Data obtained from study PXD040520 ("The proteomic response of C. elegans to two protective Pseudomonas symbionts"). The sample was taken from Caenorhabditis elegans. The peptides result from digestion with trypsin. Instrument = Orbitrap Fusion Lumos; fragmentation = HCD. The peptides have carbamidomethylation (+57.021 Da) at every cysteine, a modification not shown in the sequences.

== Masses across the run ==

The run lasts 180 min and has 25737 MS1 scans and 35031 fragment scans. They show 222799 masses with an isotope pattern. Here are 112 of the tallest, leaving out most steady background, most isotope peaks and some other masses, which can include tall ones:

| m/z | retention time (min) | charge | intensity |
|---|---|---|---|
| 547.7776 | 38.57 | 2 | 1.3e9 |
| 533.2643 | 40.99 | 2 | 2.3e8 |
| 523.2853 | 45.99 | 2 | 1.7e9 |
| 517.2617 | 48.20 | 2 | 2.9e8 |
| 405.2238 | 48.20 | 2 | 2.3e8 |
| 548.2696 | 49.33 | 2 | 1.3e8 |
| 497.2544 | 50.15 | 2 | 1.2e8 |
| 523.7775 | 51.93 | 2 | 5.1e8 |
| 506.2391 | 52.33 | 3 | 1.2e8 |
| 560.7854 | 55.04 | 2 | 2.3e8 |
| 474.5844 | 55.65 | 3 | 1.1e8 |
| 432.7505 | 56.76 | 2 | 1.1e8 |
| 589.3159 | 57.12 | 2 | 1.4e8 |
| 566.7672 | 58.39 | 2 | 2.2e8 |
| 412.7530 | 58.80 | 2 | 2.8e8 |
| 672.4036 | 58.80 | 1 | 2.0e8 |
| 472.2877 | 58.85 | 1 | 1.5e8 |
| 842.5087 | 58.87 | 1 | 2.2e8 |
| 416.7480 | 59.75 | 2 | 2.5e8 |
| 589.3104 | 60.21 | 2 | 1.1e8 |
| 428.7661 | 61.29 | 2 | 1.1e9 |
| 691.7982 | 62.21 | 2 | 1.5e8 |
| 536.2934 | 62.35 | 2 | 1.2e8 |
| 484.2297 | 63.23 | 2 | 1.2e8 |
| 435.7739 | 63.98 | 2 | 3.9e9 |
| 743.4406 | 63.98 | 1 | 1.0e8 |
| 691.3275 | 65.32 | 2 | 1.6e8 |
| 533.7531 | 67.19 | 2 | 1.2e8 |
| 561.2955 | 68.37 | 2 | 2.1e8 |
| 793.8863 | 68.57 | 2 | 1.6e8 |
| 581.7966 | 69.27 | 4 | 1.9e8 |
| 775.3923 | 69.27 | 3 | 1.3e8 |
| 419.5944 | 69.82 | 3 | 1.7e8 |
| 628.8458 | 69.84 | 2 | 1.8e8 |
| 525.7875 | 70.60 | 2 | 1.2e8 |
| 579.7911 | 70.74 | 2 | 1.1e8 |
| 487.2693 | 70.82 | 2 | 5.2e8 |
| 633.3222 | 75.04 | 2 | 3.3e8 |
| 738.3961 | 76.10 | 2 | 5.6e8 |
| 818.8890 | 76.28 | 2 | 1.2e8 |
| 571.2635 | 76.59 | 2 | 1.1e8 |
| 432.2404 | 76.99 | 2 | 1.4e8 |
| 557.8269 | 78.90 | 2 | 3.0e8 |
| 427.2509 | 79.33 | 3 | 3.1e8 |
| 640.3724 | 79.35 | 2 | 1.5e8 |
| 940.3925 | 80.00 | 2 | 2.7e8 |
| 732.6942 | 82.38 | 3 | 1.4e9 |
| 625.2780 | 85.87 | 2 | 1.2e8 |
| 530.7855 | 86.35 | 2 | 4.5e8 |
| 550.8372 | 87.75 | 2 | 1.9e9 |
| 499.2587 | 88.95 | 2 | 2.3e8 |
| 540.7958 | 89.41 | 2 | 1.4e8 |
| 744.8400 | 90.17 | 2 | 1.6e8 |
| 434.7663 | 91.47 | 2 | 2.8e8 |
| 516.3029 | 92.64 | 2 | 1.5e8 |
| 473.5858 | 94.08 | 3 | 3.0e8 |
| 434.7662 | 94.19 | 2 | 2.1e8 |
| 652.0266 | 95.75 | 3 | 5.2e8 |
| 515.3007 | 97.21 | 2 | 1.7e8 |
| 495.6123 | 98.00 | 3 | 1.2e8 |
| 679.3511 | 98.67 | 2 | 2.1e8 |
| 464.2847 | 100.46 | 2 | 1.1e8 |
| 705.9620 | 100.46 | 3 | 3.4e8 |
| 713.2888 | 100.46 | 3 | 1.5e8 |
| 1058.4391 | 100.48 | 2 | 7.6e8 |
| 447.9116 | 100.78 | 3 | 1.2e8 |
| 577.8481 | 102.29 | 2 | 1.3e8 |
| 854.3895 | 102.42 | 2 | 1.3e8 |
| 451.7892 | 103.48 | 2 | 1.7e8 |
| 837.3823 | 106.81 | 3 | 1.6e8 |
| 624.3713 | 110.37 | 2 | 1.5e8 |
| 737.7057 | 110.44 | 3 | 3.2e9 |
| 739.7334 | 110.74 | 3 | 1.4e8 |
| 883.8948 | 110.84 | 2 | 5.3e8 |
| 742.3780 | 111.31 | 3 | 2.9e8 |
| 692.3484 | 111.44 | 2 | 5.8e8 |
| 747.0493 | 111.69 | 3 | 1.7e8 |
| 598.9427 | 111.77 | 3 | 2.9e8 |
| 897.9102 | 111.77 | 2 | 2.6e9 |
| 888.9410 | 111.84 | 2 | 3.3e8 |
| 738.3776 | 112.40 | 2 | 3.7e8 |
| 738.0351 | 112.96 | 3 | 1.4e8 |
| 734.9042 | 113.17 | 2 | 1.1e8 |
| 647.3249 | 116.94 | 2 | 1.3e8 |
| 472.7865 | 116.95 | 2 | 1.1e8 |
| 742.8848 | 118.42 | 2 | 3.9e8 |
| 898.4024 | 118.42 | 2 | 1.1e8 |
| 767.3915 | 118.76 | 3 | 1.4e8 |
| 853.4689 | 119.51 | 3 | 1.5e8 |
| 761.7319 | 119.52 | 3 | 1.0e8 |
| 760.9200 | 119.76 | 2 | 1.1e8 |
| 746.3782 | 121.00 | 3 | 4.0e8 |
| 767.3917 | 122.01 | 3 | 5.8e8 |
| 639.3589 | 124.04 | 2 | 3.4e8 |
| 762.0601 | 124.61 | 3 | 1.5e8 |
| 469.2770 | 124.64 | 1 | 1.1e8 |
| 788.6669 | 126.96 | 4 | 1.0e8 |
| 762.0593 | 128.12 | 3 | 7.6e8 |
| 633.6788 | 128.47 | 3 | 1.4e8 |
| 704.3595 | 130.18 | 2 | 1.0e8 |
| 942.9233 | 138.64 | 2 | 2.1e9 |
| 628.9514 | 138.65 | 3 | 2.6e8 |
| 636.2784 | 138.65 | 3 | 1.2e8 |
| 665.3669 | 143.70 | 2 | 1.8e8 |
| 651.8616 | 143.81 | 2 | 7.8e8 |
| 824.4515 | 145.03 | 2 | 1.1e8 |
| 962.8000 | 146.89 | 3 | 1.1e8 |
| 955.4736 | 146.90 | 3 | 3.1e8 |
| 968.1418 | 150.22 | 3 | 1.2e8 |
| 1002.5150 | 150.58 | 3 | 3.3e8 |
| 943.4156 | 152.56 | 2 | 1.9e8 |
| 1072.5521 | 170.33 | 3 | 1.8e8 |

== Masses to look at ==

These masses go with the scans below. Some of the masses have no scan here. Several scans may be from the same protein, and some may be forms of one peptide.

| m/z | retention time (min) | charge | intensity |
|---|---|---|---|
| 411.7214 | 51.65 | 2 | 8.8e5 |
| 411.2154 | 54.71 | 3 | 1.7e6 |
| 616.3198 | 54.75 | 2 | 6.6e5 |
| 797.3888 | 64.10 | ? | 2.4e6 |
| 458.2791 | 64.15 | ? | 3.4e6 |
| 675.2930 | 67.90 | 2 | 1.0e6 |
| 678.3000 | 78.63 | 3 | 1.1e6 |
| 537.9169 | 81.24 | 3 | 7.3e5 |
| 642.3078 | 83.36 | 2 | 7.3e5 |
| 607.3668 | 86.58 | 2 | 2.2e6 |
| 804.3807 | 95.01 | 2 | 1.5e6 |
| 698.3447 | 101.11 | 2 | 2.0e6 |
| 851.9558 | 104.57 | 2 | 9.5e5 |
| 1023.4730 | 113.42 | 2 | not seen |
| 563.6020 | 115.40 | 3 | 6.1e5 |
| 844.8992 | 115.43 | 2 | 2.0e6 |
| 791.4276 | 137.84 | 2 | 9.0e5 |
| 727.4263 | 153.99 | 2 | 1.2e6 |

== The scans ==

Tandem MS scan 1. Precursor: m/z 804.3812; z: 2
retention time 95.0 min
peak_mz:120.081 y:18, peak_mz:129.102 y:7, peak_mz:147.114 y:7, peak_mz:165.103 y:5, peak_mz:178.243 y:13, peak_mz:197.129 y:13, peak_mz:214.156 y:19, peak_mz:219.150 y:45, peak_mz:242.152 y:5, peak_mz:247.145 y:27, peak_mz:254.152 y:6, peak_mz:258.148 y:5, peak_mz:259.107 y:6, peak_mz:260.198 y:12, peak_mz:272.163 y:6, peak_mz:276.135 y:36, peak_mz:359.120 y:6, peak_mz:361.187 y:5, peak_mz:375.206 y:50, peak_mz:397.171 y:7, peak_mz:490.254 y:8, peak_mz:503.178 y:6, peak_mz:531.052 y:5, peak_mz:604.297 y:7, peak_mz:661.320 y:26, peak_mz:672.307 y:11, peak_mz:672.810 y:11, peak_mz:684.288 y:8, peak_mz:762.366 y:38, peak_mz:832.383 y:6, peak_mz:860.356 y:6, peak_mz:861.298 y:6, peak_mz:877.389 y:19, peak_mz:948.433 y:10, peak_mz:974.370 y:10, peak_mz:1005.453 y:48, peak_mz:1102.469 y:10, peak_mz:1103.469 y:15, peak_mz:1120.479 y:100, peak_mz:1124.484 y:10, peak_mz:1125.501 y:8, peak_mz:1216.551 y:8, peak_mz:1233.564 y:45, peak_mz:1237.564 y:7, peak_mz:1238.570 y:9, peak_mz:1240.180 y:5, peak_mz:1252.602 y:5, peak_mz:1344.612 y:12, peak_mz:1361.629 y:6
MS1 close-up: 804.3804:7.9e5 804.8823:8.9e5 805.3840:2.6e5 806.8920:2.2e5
Fragment matches: 147.114 y1 +K | 260.198 y2 +L | 490.254 y4 +DD | 604.297 y5 +N | 661.320 y6 +G | 762.366 y7 +T | 877.389 y8 +D | 948.433 y9 +A | 1005.453 y10 +G | 1120.479 y11 +N(+0.98) | 1233.564 y12 +I | 1361.629 y13 +Q | 247.145 b2 +VF | 375.206 b3 +Q | 129.102 y1-H2O | 1102.469 y11-H2O | 672.307 y13-H2O²⁺ | 219.150 a2 | 214.156 QI-CO internal | 242.152 QI internal | 276.135 FQ internal | 359.120 N(+0.98)GAD internal | 120.081 F immonium | 672.810 y13-H2O²⁺ 13C
Interpretation: VFQIN(+0.98)GADTGNDDLK (confidence 99%)
Protein: Argonaute protein wago-1 (wago-1, Q21770)

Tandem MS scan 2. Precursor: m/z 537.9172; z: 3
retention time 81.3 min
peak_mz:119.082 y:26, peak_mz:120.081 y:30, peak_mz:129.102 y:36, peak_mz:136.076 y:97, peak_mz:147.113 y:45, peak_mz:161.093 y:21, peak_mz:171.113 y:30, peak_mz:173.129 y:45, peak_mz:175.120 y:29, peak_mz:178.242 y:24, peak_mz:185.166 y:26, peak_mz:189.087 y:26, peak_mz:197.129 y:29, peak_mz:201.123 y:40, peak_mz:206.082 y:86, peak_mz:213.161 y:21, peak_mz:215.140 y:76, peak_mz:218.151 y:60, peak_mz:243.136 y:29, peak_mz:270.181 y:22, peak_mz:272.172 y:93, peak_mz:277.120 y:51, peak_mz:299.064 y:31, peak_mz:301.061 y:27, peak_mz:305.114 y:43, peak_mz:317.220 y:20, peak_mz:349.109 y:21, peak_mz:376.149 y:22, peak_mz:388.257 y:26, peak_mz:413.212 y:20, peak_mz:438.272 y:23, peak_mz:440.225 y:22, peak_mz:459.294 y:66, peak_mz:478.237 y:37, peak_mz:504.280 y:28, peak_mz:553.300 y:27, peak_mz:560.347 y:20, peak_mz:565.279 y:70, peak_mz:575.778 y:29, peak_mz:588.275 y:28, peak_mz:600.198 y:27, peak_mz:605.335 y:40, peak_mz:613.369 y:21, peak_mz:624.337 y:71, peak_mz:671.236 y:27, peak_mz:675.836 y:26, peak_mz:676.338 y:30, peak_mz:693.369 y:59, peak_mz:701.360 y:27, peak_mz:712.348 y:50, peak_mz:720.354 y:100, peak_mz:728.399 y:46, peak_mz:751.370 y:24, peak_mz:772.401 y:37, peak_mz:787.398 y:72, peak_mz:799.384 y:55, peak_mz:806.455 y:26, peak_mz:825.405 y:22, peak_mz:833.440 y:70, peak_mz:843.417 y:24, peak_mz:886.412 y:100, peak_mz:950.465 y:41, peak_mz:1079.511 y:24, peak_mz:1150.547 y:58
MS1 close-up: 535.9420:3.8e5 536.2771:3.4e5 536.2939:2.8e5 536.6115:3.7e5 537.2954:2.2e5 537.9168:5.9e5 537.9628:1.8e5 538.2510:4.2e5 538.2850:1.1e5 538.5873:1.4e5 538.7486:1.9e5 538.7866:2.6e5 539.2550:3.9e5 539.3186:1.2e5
Fragment matches: 147.113 y1 +K | 438.272 y3 +KY | 553.300 y4 +D | 624.337 y5 +A | 787.398 y6 +Y | 950.465 y7 +Y | 1079.511 y8 +E | 1150.547 y9 +A | 575.778 y9²⁺ | 675.836 y11²⁺ +SI | 129.102 y1-H2O | 136.076 Y immonium | 676.338 y11²⁺ 13C
Interpretation: TCSIAEYYADKYK (confidence 99%)
Protein: Argonaute protein wago-1 (wago-1, Q21770)

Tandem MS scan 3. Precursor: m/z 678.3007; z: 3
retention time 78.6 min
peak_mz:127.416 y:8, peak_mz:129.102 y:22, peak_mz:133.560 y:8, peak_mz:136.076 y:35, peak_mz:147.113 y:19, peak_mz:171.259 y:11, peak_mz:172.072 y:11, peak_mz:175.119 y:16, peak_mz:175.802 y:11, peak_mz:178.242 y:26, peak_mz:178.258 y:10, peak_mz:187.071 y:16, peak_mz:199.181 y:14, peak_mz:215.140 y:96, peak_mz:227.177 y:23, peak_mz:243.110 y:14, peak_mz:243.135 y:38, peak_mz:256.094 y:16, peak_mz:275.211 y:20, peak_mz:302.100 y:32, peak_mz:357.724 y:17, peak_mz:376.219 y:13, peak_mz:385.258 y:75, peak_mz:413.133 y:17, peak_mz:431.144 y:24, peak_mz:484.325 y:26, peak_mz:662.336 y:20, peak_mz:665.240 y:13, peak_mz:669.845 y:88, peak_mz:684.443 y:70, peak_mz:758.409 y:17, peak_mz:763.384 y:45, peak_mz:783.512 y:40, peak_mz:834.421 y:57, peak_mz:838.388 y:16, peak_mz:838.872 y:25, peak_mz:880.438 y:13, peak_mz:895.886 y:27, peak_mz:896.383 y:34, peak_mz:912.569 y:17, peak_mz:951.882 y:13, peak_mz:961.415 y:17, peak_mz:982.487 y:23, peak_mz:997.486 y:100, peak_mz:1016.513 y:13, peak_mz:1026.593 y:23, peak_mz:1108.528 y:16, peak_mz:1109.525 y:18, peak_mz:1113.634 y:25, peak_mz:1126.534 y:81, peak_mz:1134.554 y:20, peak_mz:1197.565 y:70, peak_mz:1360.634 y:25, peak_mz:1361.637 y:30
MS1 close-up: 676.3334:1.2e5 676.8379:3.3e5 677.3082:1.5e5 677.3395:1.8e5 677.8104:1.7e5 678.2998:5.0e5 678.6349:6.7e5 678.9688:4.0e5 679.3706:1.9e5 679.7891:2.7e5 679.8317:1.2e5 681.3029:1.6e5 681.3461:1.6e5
Fragment matches: 147.113 y1 +K | 275.211 y2 +K | 662.336 y5 +EEE | 763.384 y6 +T | 834.421 y7 +A | 997.486 y8 +Y | 1126.534 y9 +E | 1197.565 y10 +A | 1360.634 y11 +Y | 895.886 y15²⁺ | 243.135 b2 +LE | 129.102 y1-H2O | 1108.528 y9-H2O | 215.140 a2 | 187.071 GE internal | 302.100 EDG internal | 431.144 EDGE internal | 136.076 Y immonium | 896.383 y15²⁺ 13C | 1109.525 y9-H2O 13C | 1361.637 y11 13C
Interpretation: LEDGEEYAEYATEEEKK (confidence 99%)
Protein: Hypoxia up-regulated protein 1 (CELE_T14G8.3, Q22515)

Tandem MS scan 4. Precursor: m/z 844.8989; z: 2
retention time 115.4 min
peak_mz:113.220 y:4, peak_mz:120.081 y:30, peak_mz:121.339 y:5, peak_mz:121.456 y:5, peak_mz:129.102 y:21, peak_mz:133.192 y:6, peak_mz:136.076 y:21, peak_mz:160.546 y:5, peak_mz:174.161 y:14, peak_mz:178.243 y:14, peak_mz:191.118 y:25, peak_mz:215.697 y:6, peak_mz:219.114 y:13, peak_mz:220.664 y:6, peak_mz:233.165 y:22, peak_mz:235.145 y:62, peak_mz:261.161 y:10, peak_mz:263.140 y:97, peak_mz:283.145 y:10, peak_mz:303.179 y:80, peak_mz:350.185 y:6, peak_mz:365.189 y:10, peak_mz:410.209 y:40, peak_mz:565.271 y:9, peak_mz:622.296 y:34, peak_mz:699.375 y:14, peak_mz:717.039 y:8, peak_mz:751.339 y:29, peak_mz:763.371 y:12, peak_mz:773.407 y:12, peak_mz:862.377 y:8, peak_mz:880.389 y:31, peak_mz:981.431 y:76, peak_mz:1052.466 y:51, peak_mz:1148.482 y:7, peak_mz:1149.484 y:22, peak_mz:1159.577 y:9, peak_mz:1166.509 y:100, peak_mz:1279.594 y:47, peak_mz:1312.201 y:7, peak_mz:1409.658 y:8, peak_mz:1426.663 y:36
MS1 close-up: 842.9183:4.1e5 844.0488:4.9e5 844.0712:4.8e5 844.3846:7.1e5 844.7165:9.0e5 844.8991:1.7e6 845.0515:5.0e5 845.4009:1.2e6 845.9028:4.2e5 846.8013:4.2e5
Fragment matches: 303.179 y2 +QR | 565.271 y4 +FD | 622.296 y5 +G | 751.339 y6 +E | 880.389 y7 +E | 981.431 y8 +T | 1052.466 y9 +A | 1166.509 y10 +N | 1279.594 y11 +L | 1426.663 y12 +F | 263.140 b2 +VY | 410.209 b3 +F | 862.377 y7-H2O | 1149.484 y10-NH3 | 235.145 a2 | 233.165 FL-CO internal | 261.161 FL internal | 120.081 F immonium | 136.076 Y immonium
Interpretation: VYFLNATEEGFDQR (confidence 99%)
Protein: Argonaute protein wago-1 (wago-1, Q21770)

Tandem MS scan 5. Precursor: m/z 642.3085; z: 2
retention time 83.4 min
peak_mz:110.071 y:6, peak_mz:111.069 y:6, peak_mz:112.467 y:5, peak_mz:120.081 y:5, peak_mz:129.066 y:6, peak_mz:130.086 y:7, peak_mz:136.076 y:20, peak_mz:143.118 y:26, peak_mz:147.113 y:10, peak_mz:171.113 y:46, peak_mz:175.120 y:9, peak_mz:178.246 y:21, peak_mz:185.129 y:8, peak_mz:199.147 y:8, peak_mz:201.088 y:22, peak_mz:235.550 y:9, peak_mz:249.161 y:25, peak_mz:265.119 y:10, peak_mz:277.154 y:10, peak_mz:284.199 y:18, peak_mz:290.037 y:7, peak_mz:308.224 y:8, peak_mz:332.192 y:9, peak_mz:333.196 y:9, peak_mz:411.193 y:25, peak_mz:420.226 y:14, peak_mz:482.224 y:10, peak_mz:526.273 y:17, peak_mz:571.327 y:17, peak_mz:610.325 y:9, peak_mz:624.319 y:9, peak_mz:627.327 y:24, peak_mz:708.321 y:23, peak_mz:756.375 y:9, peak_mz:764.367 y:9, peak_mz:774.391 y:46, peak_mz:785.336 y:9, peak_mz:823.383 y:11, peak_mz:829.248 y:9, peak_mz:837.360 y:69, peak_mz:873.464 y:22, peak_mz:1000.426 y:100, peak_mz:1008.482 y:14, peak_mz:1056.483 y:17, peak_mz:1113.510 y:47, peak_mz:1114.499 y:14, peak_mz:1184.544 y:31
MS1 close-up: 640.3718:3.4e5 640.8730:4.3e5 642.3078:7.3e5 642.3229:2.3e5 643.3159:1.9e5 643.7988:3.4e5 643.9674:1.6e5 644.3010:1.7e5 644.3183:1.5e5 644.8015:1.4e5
Fragment matches: 147.113 y1 +K | 333.196 y2 +W | 420.226 y3 +S | 708.321 y5 +CQ | 837.360 y6 +E | 1000.426 y7 +Y | 1113.510 y8 +L | 1184.544 y9 +A | 171.113 b2 +VA | 284.199 b3 +L | 130.086 y1-NH3 | 143.118 a2 | 185.129 AL internal | 249.161 LY-CO internal | 277.154 LY internal | 136.076 Y immonium
Interpretation: VALYECQSWK (confidence 99%)
Protein: FHA domain-containing protein (edc-4, A0A8S4QCB9)

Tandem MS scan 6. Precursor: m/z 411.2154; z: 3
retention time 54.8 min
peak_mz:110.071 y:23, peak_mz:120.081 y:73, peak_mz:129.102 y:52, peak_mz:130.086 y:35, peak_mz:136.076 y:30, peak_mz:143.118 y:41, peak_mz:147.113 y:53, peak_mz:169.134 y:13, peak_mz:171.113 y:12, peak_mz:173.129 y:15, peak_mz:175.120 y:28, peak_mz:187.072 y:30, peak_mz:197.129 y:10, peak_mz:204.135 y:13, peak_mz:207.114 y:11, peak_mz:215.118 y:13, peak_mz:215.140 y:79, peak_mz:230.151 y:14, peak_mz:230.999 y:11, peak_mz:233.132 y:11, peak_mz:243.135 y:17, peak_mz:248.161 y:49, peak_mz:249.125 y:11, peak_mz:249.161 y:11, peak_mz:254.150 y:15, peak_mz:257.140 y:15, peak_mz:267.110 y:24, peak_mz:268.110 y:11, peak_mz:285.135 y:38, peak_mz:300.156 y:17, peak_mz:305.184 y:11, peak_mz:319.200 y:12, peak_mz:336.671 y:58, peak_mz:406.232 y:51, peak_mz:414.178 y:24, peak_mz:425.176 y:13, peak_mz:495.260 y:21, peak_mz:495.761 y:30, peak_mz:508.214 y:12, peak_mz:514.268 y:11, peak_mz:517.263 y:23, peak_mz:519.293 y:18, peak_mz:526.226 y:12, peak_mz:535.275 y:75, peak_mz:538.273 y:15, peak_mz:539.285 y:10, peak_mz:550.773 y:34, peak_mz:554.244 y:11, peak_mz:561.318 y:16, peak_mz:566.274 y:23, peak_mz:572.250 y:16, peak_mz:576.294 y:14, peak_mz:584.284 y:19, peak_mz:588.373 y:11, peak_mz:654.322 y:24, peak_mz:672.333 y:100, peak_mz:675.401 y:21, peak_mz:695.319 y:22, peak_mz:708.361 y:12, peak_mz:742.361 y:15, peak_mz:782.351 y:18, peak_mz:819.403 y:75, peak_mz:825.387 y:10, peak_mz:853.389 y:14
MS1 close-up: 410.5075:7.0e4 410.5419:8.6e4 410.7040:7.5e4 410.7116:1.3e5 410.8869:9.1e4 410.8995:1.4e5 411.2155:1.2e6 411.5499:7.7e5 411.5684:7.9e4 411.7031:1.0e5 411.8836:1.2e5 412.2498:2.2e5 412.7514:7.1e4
Fragment matches: 147.113 y1 +K | 248.161 y2 +T | 319.200 y3 +A | 406.232 y4 +S | 535.275 y5 +E | 672.333 y6 +H | 336.671 y6²⁺ | 819.403 y7 +F | 495.260 y9²⁺ +GI | 243.135 b2 +IE | 300.156 b3 +G | 129.102 y1-H2O | 130.086 y1-NH3 | 230.151 y2-H2O | 517.263 y5-H2O | 654.322 y6-H2O | 550.773 y10-H2O²⁺ | 215.140 a2 | 143.118 GI-CO internal | 171.113 GI internal | 187.072 EG internal | 257.140 FH-CO internal | 267.110 HE internal | 285.135 FH internal | 414.178 FHE internal | 425.176 HESA internal | 110.071 H immonium | 120.081 F immonium
Interpretation: IEGIFHESATK (confidence 99%)
Protein: Argonaute protein wago-1 (wago-1, Q21770)

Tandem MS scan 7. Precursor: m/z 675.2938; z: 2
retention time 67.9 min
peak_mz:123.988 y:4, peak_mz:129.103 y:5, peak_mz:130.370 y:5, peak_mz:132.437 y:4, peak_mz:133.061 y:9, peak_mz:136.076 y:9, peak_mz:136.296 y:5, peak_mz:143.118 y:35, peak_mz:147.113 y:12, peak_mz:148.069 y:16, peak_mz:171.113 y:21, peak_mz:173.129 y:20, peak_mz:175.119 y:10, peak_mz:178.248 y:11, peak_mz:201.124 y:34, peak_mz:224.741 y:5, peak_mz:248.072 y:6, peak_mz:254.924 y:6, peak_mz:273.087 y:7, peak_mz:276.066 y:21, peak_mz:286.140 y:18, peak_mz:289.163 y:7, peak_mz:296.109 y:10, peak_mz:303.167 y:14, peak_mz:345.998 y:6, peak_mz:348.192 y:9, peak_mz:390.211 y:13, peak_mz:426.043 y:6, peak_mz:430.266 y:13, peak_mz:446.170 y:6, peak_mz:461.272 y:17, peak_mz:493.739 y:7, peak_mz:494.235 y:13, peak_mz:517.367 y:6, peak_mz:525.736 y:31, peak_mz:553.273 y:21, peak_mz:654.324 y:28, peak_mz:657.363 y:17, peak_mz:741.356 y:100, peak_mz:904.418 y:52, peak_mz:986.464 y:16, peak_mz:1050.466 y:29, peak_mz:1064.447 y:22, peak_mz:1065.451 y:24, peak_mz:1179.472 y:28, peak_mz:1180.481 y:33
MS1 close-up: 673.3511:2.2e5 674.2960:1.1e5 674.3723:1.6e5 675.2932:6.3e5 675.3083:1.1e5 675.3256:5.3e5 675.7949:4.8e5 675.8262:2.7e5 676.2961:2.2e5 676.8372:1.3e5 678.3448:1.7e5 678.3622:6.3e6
Fragment matches: 175.119 y1 +R | 289.163 y2 +N | 390.211 y3 +T | 553.273 y4 +Y | 654.324 y5 +T | 741.356 y6 +S | 904.418 y7 +Y | 1064.447 y8 +C | 1179.472 y9 +D | 171.113 b2 +GL | 286.140 b3 +D | 446.170 b4 +C | 143.118 a2 | 248.072 DC-CO internal | 276.066 DC internal | 136.076 Y immonium | 1065.451 y8 13C | 1180.481 y9 13C
Interpretation: GLDCYSTYTNR (confidence 99%)
Protein: Argonaute protein wago-1 (wago-1, Q21770)

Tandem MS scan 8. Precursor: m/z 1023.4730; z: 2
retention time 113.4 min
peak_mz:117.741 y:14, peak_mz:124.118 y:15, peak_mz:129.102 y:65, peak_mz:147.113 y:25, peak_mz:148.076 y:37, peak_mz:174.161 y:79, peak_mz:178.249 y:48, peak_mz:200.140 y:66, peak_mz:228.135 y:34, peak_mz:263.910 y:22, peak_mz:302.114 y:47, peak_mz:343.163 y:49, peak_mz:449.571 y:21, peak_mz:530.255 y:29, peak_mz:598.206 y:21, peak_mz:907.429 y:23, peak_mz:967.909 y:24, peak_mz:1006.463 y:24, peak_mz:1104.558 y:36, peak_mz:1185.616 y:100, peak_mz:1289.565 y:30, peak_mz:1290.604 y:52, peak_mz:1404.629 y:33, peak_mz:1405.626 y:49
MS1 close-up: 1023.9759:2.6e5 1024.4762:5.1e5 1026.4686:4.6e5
Fragment matches: no ion series assigned
Interpretation: no confident match

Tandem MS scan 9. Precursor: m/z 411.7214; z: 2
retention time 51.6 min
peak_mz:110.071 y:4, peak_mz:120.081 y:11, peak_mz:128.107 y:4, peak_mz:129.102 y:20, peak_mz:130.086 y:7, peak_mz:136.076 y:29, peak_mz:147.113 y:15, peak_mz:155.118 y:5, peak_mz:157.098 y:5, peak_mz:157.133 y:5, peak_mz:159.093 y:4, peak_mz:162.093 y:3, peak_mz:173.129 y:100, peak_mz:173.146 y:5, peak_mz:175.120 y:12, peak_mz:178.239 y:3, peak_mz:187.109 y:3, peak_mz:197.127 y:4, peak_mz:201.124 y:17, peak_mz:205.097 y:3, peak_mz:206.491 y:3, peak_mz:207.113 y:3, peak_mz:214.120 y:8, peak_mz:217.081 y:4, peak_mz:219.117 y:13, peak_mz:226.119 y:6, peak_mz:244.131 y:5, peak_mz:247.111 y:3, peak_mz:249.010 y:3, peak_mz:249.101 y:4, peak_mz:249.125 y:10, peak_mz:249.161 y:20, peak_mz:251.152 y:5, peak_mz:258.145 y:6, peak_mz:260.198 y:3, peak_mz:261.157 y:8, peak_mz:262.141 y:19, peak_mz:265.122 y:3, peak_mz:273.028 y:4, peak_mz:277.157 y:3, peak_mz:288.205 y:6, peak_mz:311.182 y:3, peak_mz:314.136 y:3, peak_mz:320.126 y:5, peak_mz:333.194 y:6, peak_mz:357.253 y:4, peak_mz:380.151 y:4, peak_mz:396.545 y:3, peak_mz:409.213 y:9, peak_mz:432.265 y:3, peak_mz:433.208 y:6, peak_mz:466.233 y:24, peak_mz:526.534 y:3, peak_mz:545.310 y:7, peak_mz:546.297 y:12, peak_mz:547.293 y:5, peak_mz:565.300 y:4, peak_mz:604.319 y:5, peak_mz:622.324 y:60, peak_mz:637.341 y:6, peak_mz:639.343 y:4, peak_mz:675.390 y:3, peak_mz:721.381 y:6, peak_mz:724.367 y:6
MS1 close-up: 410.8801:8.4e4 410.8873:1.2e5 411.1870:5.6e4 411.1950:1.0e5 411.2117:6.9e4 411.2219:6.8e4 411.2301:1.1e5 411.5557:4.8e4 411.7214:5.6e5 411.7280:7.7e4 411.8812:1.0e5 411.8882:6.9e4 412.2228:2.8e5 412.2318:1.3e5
Fragment matches: 147.113 y1 +K | 262.141 y2 +D | 409.213 y3 +F | 466.233 y4 +G | 565.300 y5 +V | 622.324 y6 +G | 721.381 y7 +V | 201.124 b2 +TV | 258.145 b3 +G | 129.102 y1-H2O | 130.086 y1-NH3 | 244.131 y2-H2O | 547.293 y5-H2O | 604.319 y6-H2O | 173.129 a2 | 157.098 VG internal | 205.097 GF internal | 214.120 GVG internal | 320.126 GFD internal | 120.081 F immonium
Interpretation: TVGVGFDK (confidence 99%)
Protein: Hypoxia up-regulated protein 1 (CELE_T14G8.3, Q22515)

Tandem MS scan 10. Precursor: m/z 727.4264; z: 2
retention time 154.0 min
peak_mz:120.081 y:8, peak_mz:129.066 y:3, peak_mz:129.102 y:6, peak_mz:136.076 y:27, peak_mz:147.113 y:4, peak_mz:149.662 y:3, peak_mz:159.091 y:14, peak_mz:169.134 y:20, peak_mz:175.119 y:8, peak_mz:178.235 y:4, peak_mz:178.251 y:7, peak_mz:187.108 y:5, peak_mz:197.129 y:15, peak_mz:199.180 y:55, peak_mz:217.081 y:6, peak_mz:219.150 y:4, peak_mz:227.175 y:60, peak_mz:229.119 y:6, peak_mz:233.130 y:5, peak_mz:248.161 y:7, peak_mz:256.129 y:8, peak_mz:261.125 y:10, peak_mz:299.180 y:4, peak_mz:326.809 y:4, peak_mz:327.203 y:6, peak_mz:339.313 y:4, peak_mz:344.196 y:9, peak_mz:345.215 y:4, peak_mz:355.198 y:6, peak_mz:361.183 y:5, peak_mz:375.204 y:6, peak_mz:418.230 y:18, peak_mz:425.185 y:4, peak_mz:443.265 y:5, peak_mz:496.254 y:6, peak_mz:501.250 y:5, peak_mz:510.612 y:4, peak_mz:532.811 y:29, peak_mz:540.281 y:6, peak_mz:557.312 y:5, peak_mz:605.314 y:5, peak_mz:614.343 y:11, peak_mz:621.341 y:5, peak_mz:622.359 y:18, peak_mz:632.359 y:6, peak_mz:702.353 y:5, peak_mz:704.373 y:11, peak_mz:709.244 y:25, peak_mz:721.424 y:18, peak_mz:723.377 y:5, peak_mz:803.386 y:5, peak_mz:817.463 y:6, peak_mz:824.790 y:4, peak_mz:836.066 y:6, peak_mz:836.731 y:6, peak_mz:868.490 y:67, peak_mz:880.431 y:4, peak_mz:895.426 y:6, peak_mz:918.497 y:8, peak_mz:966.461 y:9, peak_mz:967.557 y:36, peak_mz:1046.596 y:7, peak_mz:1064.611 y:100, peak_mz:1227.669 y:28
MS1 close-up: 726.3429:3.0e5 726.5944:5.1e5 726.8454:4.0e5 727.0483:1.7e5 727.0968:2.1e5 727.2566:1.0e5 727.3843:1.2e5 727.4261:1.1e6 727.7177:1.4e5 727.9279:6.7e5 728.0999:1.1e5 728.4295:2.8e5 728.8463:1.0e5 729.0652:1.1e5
Fragment matches: 147.113 y1 +K | 248.161 y2 +T | 622.359 y5 +NFL | 721.424 y6 +V | 868.490 y7 +F | 967.557 y8 +V | 1064.611 y9 +P | 532.811 y9²⁺ | 1227.669 y10 +Y | 614.343 y10²⁺ | 227.175 b2 +IL | 129.102 y1-H2O | 1046.596 y9-H2O | 199.180 a2 | 169.134 PV-CO internal | 197.129 PV internal | 233.130 YP-CO internal | 261.125 YP internal | 344.196 PVF internal | 361.183 FVN internal | 375.204 NFL internal | 443.265 PVFV internal | 704.373 PVFVNF internal | 120.081 F immonium | 136.076 Y immonium
Interpretation: ILYPVFVNFLTK (confidence 99%)
Protein: Hypoxia up-regulated protein 1 (CELE_T14G8.3, Q22515)

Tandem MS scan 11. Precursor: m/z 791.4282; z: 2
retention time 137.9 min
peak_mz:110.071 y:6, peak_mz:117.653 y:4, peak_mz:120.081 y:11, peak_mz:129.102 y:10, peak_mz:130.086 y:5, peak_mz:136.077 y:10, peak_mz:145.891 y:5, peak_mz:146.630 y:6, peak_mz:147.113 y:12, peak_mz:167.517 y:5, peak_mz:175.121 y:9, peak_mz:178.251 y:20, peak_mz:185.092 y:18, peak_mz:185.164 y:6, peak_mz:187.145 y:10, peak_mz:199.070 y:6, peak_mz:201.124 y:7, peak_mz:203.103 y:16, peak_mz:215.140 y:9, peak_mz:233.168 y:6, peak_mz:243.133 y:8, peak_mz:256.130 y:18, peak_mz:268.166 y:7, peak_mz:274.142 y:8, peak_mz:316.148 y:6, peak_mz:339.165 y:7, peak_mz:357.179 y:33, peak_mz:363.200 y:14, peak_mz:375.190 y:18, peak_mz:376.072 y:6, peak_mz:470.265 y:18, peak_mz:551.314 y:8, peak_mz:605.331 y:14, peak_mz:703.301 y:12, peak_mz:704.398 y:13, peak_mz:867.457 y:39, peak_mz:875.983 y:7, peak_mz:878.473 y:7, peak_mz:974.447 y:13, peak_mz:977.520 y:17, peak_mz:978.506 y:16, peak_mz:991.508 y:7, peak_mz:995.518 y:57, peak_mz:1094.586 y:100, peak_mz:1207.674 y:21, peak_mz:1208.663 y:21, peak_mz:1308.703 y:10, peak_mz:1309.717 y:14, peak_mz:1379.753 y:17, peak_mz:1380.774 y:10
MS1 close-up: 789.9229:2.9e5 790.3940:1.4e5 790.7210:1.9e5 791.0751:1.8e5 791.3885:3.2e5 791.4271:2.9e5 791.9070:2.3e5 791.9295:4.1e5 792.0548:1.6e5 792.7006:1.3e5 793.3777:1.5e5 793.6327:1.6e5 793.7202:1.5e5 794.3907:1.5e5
Fragment matches: 175.121 y1 +R | 363.200 y3 +ST | 605.331 y5 +LE | 704.398 y6 +V | 867.457 y7 +Y | 995.518 y8 +Q | 1094.586 y9 +V | 1207.674 y10 +I | 1308.703 y11 +T | 1379.753 y12 +A | 203.103 b2 +TT | 274.142 b3 +A | 375.190 b4 +T | 878.473 b8 | 977.520 b9 +V | 978.506 y8-NH3 | 185.092 b2-H2O | 256.130 b3-H2O | 357.179 b4-H2O | 470.265 b5-H2O | 187.145 TI-CO internal | 215.140 TI internal | 243.133 LE internal | 136.077 Y immonium | 1309.717 y11 13C
Interpretation: TTATIVQYVLESTR (confidence 99%)
Protein: Hypoxia up-regulated protein 1 (CELE_T14G8.3, Q22515)

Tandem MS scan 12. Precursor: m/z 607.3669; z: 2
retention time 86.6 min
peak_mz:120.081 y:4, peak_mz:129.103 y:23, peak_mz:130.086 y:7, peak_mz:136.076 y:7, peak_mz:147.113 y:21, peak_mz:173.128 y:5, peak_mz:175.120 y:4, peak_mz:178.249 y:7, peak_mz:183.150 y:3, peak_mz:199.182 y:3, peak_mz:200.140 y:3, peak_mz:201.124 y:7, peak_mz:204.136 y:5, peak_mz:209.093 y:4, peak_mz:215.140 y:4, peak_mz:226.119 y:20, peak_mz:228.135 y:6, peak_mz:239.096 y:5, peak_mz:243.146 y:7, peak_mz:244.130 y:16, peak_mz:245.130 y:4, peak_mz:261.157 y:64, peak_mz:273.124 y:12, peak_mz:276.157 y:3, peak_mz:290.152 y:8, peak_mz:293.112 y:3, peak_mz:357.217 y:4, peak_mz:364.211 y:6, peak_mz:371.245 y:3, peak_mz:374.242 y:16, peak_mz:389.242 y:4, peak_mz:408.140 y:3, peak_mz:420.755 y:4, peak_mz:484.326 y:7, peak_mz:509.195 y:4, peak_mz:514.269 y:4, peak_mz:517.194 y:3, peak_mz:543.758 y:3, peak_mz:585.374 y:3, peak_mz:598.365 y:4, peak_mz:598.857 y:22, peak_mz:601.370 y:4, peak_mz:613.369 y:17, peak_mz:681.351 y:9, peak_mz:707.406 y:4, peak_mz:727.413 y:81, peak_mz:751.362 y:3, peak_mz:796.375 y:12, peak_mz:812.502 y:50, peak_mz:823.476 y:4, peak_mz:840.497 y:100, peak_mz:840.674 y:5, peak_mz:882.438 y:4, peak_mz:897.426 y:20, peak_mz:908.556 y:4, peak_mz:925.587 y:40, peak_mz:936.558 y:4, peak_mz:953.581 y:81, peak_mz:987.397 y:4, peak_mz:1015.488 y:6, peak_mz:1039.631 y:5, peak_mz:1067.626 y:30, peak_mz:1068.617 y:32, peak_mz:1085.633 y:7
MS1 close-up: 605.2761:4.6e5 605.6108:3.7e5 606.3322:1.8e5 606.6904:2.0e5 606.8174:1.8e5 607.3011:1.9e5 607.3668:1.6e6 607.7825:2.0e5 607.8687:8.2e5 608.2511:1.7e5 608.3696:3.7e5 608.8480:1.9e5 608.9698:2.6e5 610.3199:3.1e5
Fragment matches: 147.113 y1 +K | 261.157 y2 +N | 374.242 y3 +I | 601.370 y5 +NI | 371.245 b3 +RLT | 484.326 b4 +L | 613.369 b5 +E | 727.413 b6 +N | 364.211 b6²⁺ | 840.497 b7 +I | 420.755 b7²⁺ | 953.581 b8 +I | 1067.626 b9 +N | 129.103 y1-H2O | 130.086 y1-NH3 | 243.146 y2-H2O | 244.130 y2-NH3 | 357.217 y3-NH3 | 823.476 b7-NH3 | 936.558 b8-NH3 | 585.374 a5 | 812.502 a7 | 925.587 a8 | 1039.631 a9 | 598.365 p-H2O²⁺ | 598.857 p-NH3²⁺ | 200.140 NI-CO internal | 215.140 LT internal | 228.135 NI internal
Interpretation: RLTLENIINK (confidence 99%)
Protein: Argonaute protein wago-1 (wago-1, Q21770)

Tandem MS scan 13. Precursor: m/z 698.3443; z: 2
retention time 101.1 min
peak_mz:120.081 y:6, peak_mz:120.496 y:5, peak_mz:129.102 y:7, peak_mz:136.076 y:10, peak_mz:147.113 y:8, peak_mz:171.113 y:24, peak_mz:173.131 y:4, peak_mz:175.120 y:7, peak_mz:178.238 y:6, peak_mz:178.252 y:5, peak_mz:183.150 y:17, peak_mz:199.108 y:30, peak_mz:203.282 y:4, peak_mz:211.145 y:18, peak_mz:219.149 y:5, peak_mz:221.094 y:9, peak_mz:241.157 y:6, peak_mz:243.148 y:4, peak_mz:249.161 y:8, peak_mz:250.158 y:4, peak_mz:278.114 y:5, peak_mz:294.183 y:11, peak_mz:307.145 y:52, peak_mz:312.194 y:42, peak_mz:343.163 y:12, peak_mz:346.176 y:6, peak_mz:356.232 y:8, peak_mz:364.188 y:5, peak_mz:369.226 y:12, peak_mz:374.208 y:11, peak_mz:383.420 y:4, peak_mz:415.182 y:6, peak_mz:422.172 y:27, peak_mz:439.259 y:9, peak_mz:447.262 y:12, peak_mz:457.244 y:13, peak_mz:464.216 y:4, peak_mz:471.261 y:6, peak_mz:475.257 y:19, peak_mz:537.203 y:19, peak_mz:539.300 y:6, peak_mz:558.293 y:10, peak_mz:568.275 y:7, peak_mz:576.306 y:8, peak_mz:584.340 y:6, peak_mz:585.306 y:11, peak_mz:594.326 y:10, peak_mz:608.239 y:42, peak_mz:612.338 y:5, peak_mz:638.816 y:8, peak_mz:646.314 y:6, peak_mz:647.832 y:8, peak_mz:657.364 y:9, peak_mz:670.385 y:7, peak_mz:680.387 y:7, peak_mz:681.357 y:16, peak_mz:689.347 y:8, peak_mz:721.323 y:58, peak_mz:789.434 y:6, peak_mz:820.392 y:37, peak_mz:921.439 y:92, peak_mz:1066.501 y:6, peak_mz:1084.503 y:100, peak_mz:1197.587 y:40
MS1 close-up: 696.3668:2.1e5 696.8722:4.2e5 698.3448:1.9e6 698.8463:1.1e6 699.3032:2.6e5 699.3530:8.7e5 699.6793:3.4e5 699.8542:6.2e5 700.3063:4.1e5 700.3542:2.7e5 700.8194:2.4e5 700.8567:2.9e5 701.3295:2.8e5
Fragment matches: 147.113 y1 +K | 307.145 y2 +C | 422.172 y3 +D | 537.203 y4 +D | 608.239 y5 +A | 721.323 y6 +L | 820.392 y7 +V | 921.439 y8 +T | 1084.503 y9 +Y | 1197.587 y10 +L | 199.108 b2 +TP | 312.194 b3 +L | 475.257 b4 +Y | 576.306 b5 +T | 129.102 y1-H2O | 1066.501 y9-H2O | 638.816 y11-H2O²⁺ | 294.183 b3-H2O | 457.244 b4-H2O | 558.293 b5-H2O | 657.364 b6-H2O | 171.113 a2 | 447.262 a4 | 689.347 p-H2O²⁺ | 183.150 PL-CO internal | 211.145 PL internal | 346.176 YTV-H2O internal | 364.188 YTV internal | 374.208 PLY internal | 415.182 LADD internal | 136.076 Y immonium
Interpretation: TPLYTVLADDCK (confidence 99%)
Protein: Argonaute protein wago-1 (wago-1, Q21770)

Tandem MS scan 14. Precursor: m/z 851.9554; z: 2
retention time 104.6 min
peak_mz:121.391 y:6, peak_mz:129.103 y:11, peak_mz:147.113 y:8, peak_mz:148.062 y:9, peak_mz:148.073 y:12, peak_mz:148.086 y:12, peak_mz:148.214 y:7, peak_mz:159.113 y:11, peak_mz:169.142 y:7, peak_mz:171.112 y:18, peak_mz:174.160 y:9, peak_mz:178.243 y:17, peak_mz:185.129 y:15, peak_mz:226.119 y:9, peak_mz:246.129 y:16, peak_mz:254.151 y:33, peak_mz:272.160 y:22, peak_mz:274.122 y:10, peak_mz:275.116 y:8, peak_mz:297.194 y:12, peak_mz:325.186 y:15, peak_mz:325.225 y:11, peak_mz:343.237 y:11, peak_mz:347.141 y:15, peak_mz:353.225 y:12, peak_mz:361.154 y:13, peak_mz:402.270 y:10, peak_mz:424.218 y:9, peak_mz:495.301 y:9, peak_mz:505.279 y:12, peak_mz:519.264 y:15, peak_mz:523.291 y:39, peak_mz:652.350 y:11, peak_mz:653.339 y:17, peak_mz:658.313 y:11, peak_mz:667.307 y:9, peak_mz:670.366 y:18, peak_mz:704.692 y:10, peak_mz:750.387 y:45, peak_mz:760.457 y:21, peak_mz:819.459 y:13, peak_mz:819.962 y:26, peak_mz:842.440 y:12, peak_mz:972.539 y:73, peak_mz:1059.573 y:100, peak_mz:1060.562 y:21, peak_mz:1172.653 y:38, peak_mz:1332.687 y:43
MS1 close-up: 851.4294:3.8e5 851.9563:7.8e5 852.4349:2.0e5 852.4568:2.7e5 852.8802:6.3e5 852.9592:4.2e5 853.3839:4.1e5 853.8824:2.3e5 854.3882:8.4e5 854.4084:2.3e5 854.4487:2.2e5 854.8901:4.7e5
Fragment matches: 147.113 y1 +K | 402.270 y4 +AIA | 760.457 y8 | 972.539 y10 +PD | 1059.573 y11 +S | 1172.653 y12 +I | 1332.687 y13 +C | 185.129 b2 +IA | 272.160 b3 +S | 129.103 y1-H2O | 254.151 b3-H2O | 171.112 AV internal | 246.129 CI-CO internal | 274.122 CI internal | 347.141 SVC internal | 361.154 CIS internal
Interpretation: IASVCISPDSTAVAIAK (confidence 99%)
Protein: FHA domain-containing protein (edc-4, A0A8S4QCB9)

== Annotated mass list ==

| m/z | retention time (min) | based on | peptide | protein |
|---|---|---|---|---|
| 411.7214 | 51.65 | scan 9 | TVGVGFDK | Hypoxia up-regulated protein 1 (Q22515) |
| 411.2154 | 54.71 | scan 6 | IEGIFHESATK | wago-1 |
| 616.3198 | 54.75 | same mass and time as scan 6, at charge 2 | IEGIFHESATK | wago-1 |
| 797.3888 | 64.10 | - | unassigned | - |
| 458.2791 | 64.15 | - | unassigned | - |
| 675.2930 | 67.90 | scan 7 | GLDCYSTYTNR | wago-1 |
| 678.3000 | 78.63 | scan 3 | LEDGEEYAEYATEEEKK | Hypoxia up-regulated protein 1 (Q22515) |
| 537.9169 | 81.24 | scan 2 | TCSIAEYYADKYK | wago-1 |
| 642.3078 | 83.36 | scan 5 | VALYECQSWK | edc-4 |
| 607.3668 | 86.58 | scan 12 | RLTLENIINK | wago-1 |
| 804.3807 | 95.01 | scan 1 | VFQIN(+0.98)GADTGNDDLK | wago-1 |
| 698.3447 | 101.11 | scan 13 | TPLYTVLADDCK | wago-1 |
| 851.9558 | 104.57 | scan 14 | IASVCISPDSTAVAIAK | edc-4 |
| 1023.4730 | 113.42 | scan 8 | unassigned | - |
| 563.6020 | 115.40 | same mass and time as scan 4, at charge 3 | VYFLNATEEGFDQR | wago-1 |
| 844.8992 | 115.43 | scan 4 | VYFLNATEEGFDQR | wago-1 |
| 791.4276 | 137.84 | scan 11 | TTATIVQYVLESTR | Hypoxia up-regulated protein 1 (Q22515) |
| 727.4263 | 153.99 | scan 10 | ILYPVFVNFLTK | Hypoxia up-regulated protein 1 (Q22515) |

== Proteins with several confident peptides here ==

- Scans 1, 2, 4, 6, 7, 12 and 13: 7 peptides of Argonaute protein wago-1 (wago-1, Q21770). These scans cover residues 179-193, 260-273, 353-363, 369-379, 389-401, 641-650 and 850-861 of its 945 residues.
- Scans 3, 9, 10 and 11: 4 peptides of Hypoxia up-regulated protein 1 (CELE_T14G8.3, Q22515). These scans cover residues 230-243, 255-262, 433-444 and 684-700 of its 921 residues.
- Scans 5 and 14: 2 peptides of FHA domain-containing protein (edc-4, A0A8S4QCB9). These scans cover residues 242-258 and 325-334 of its 845 residues.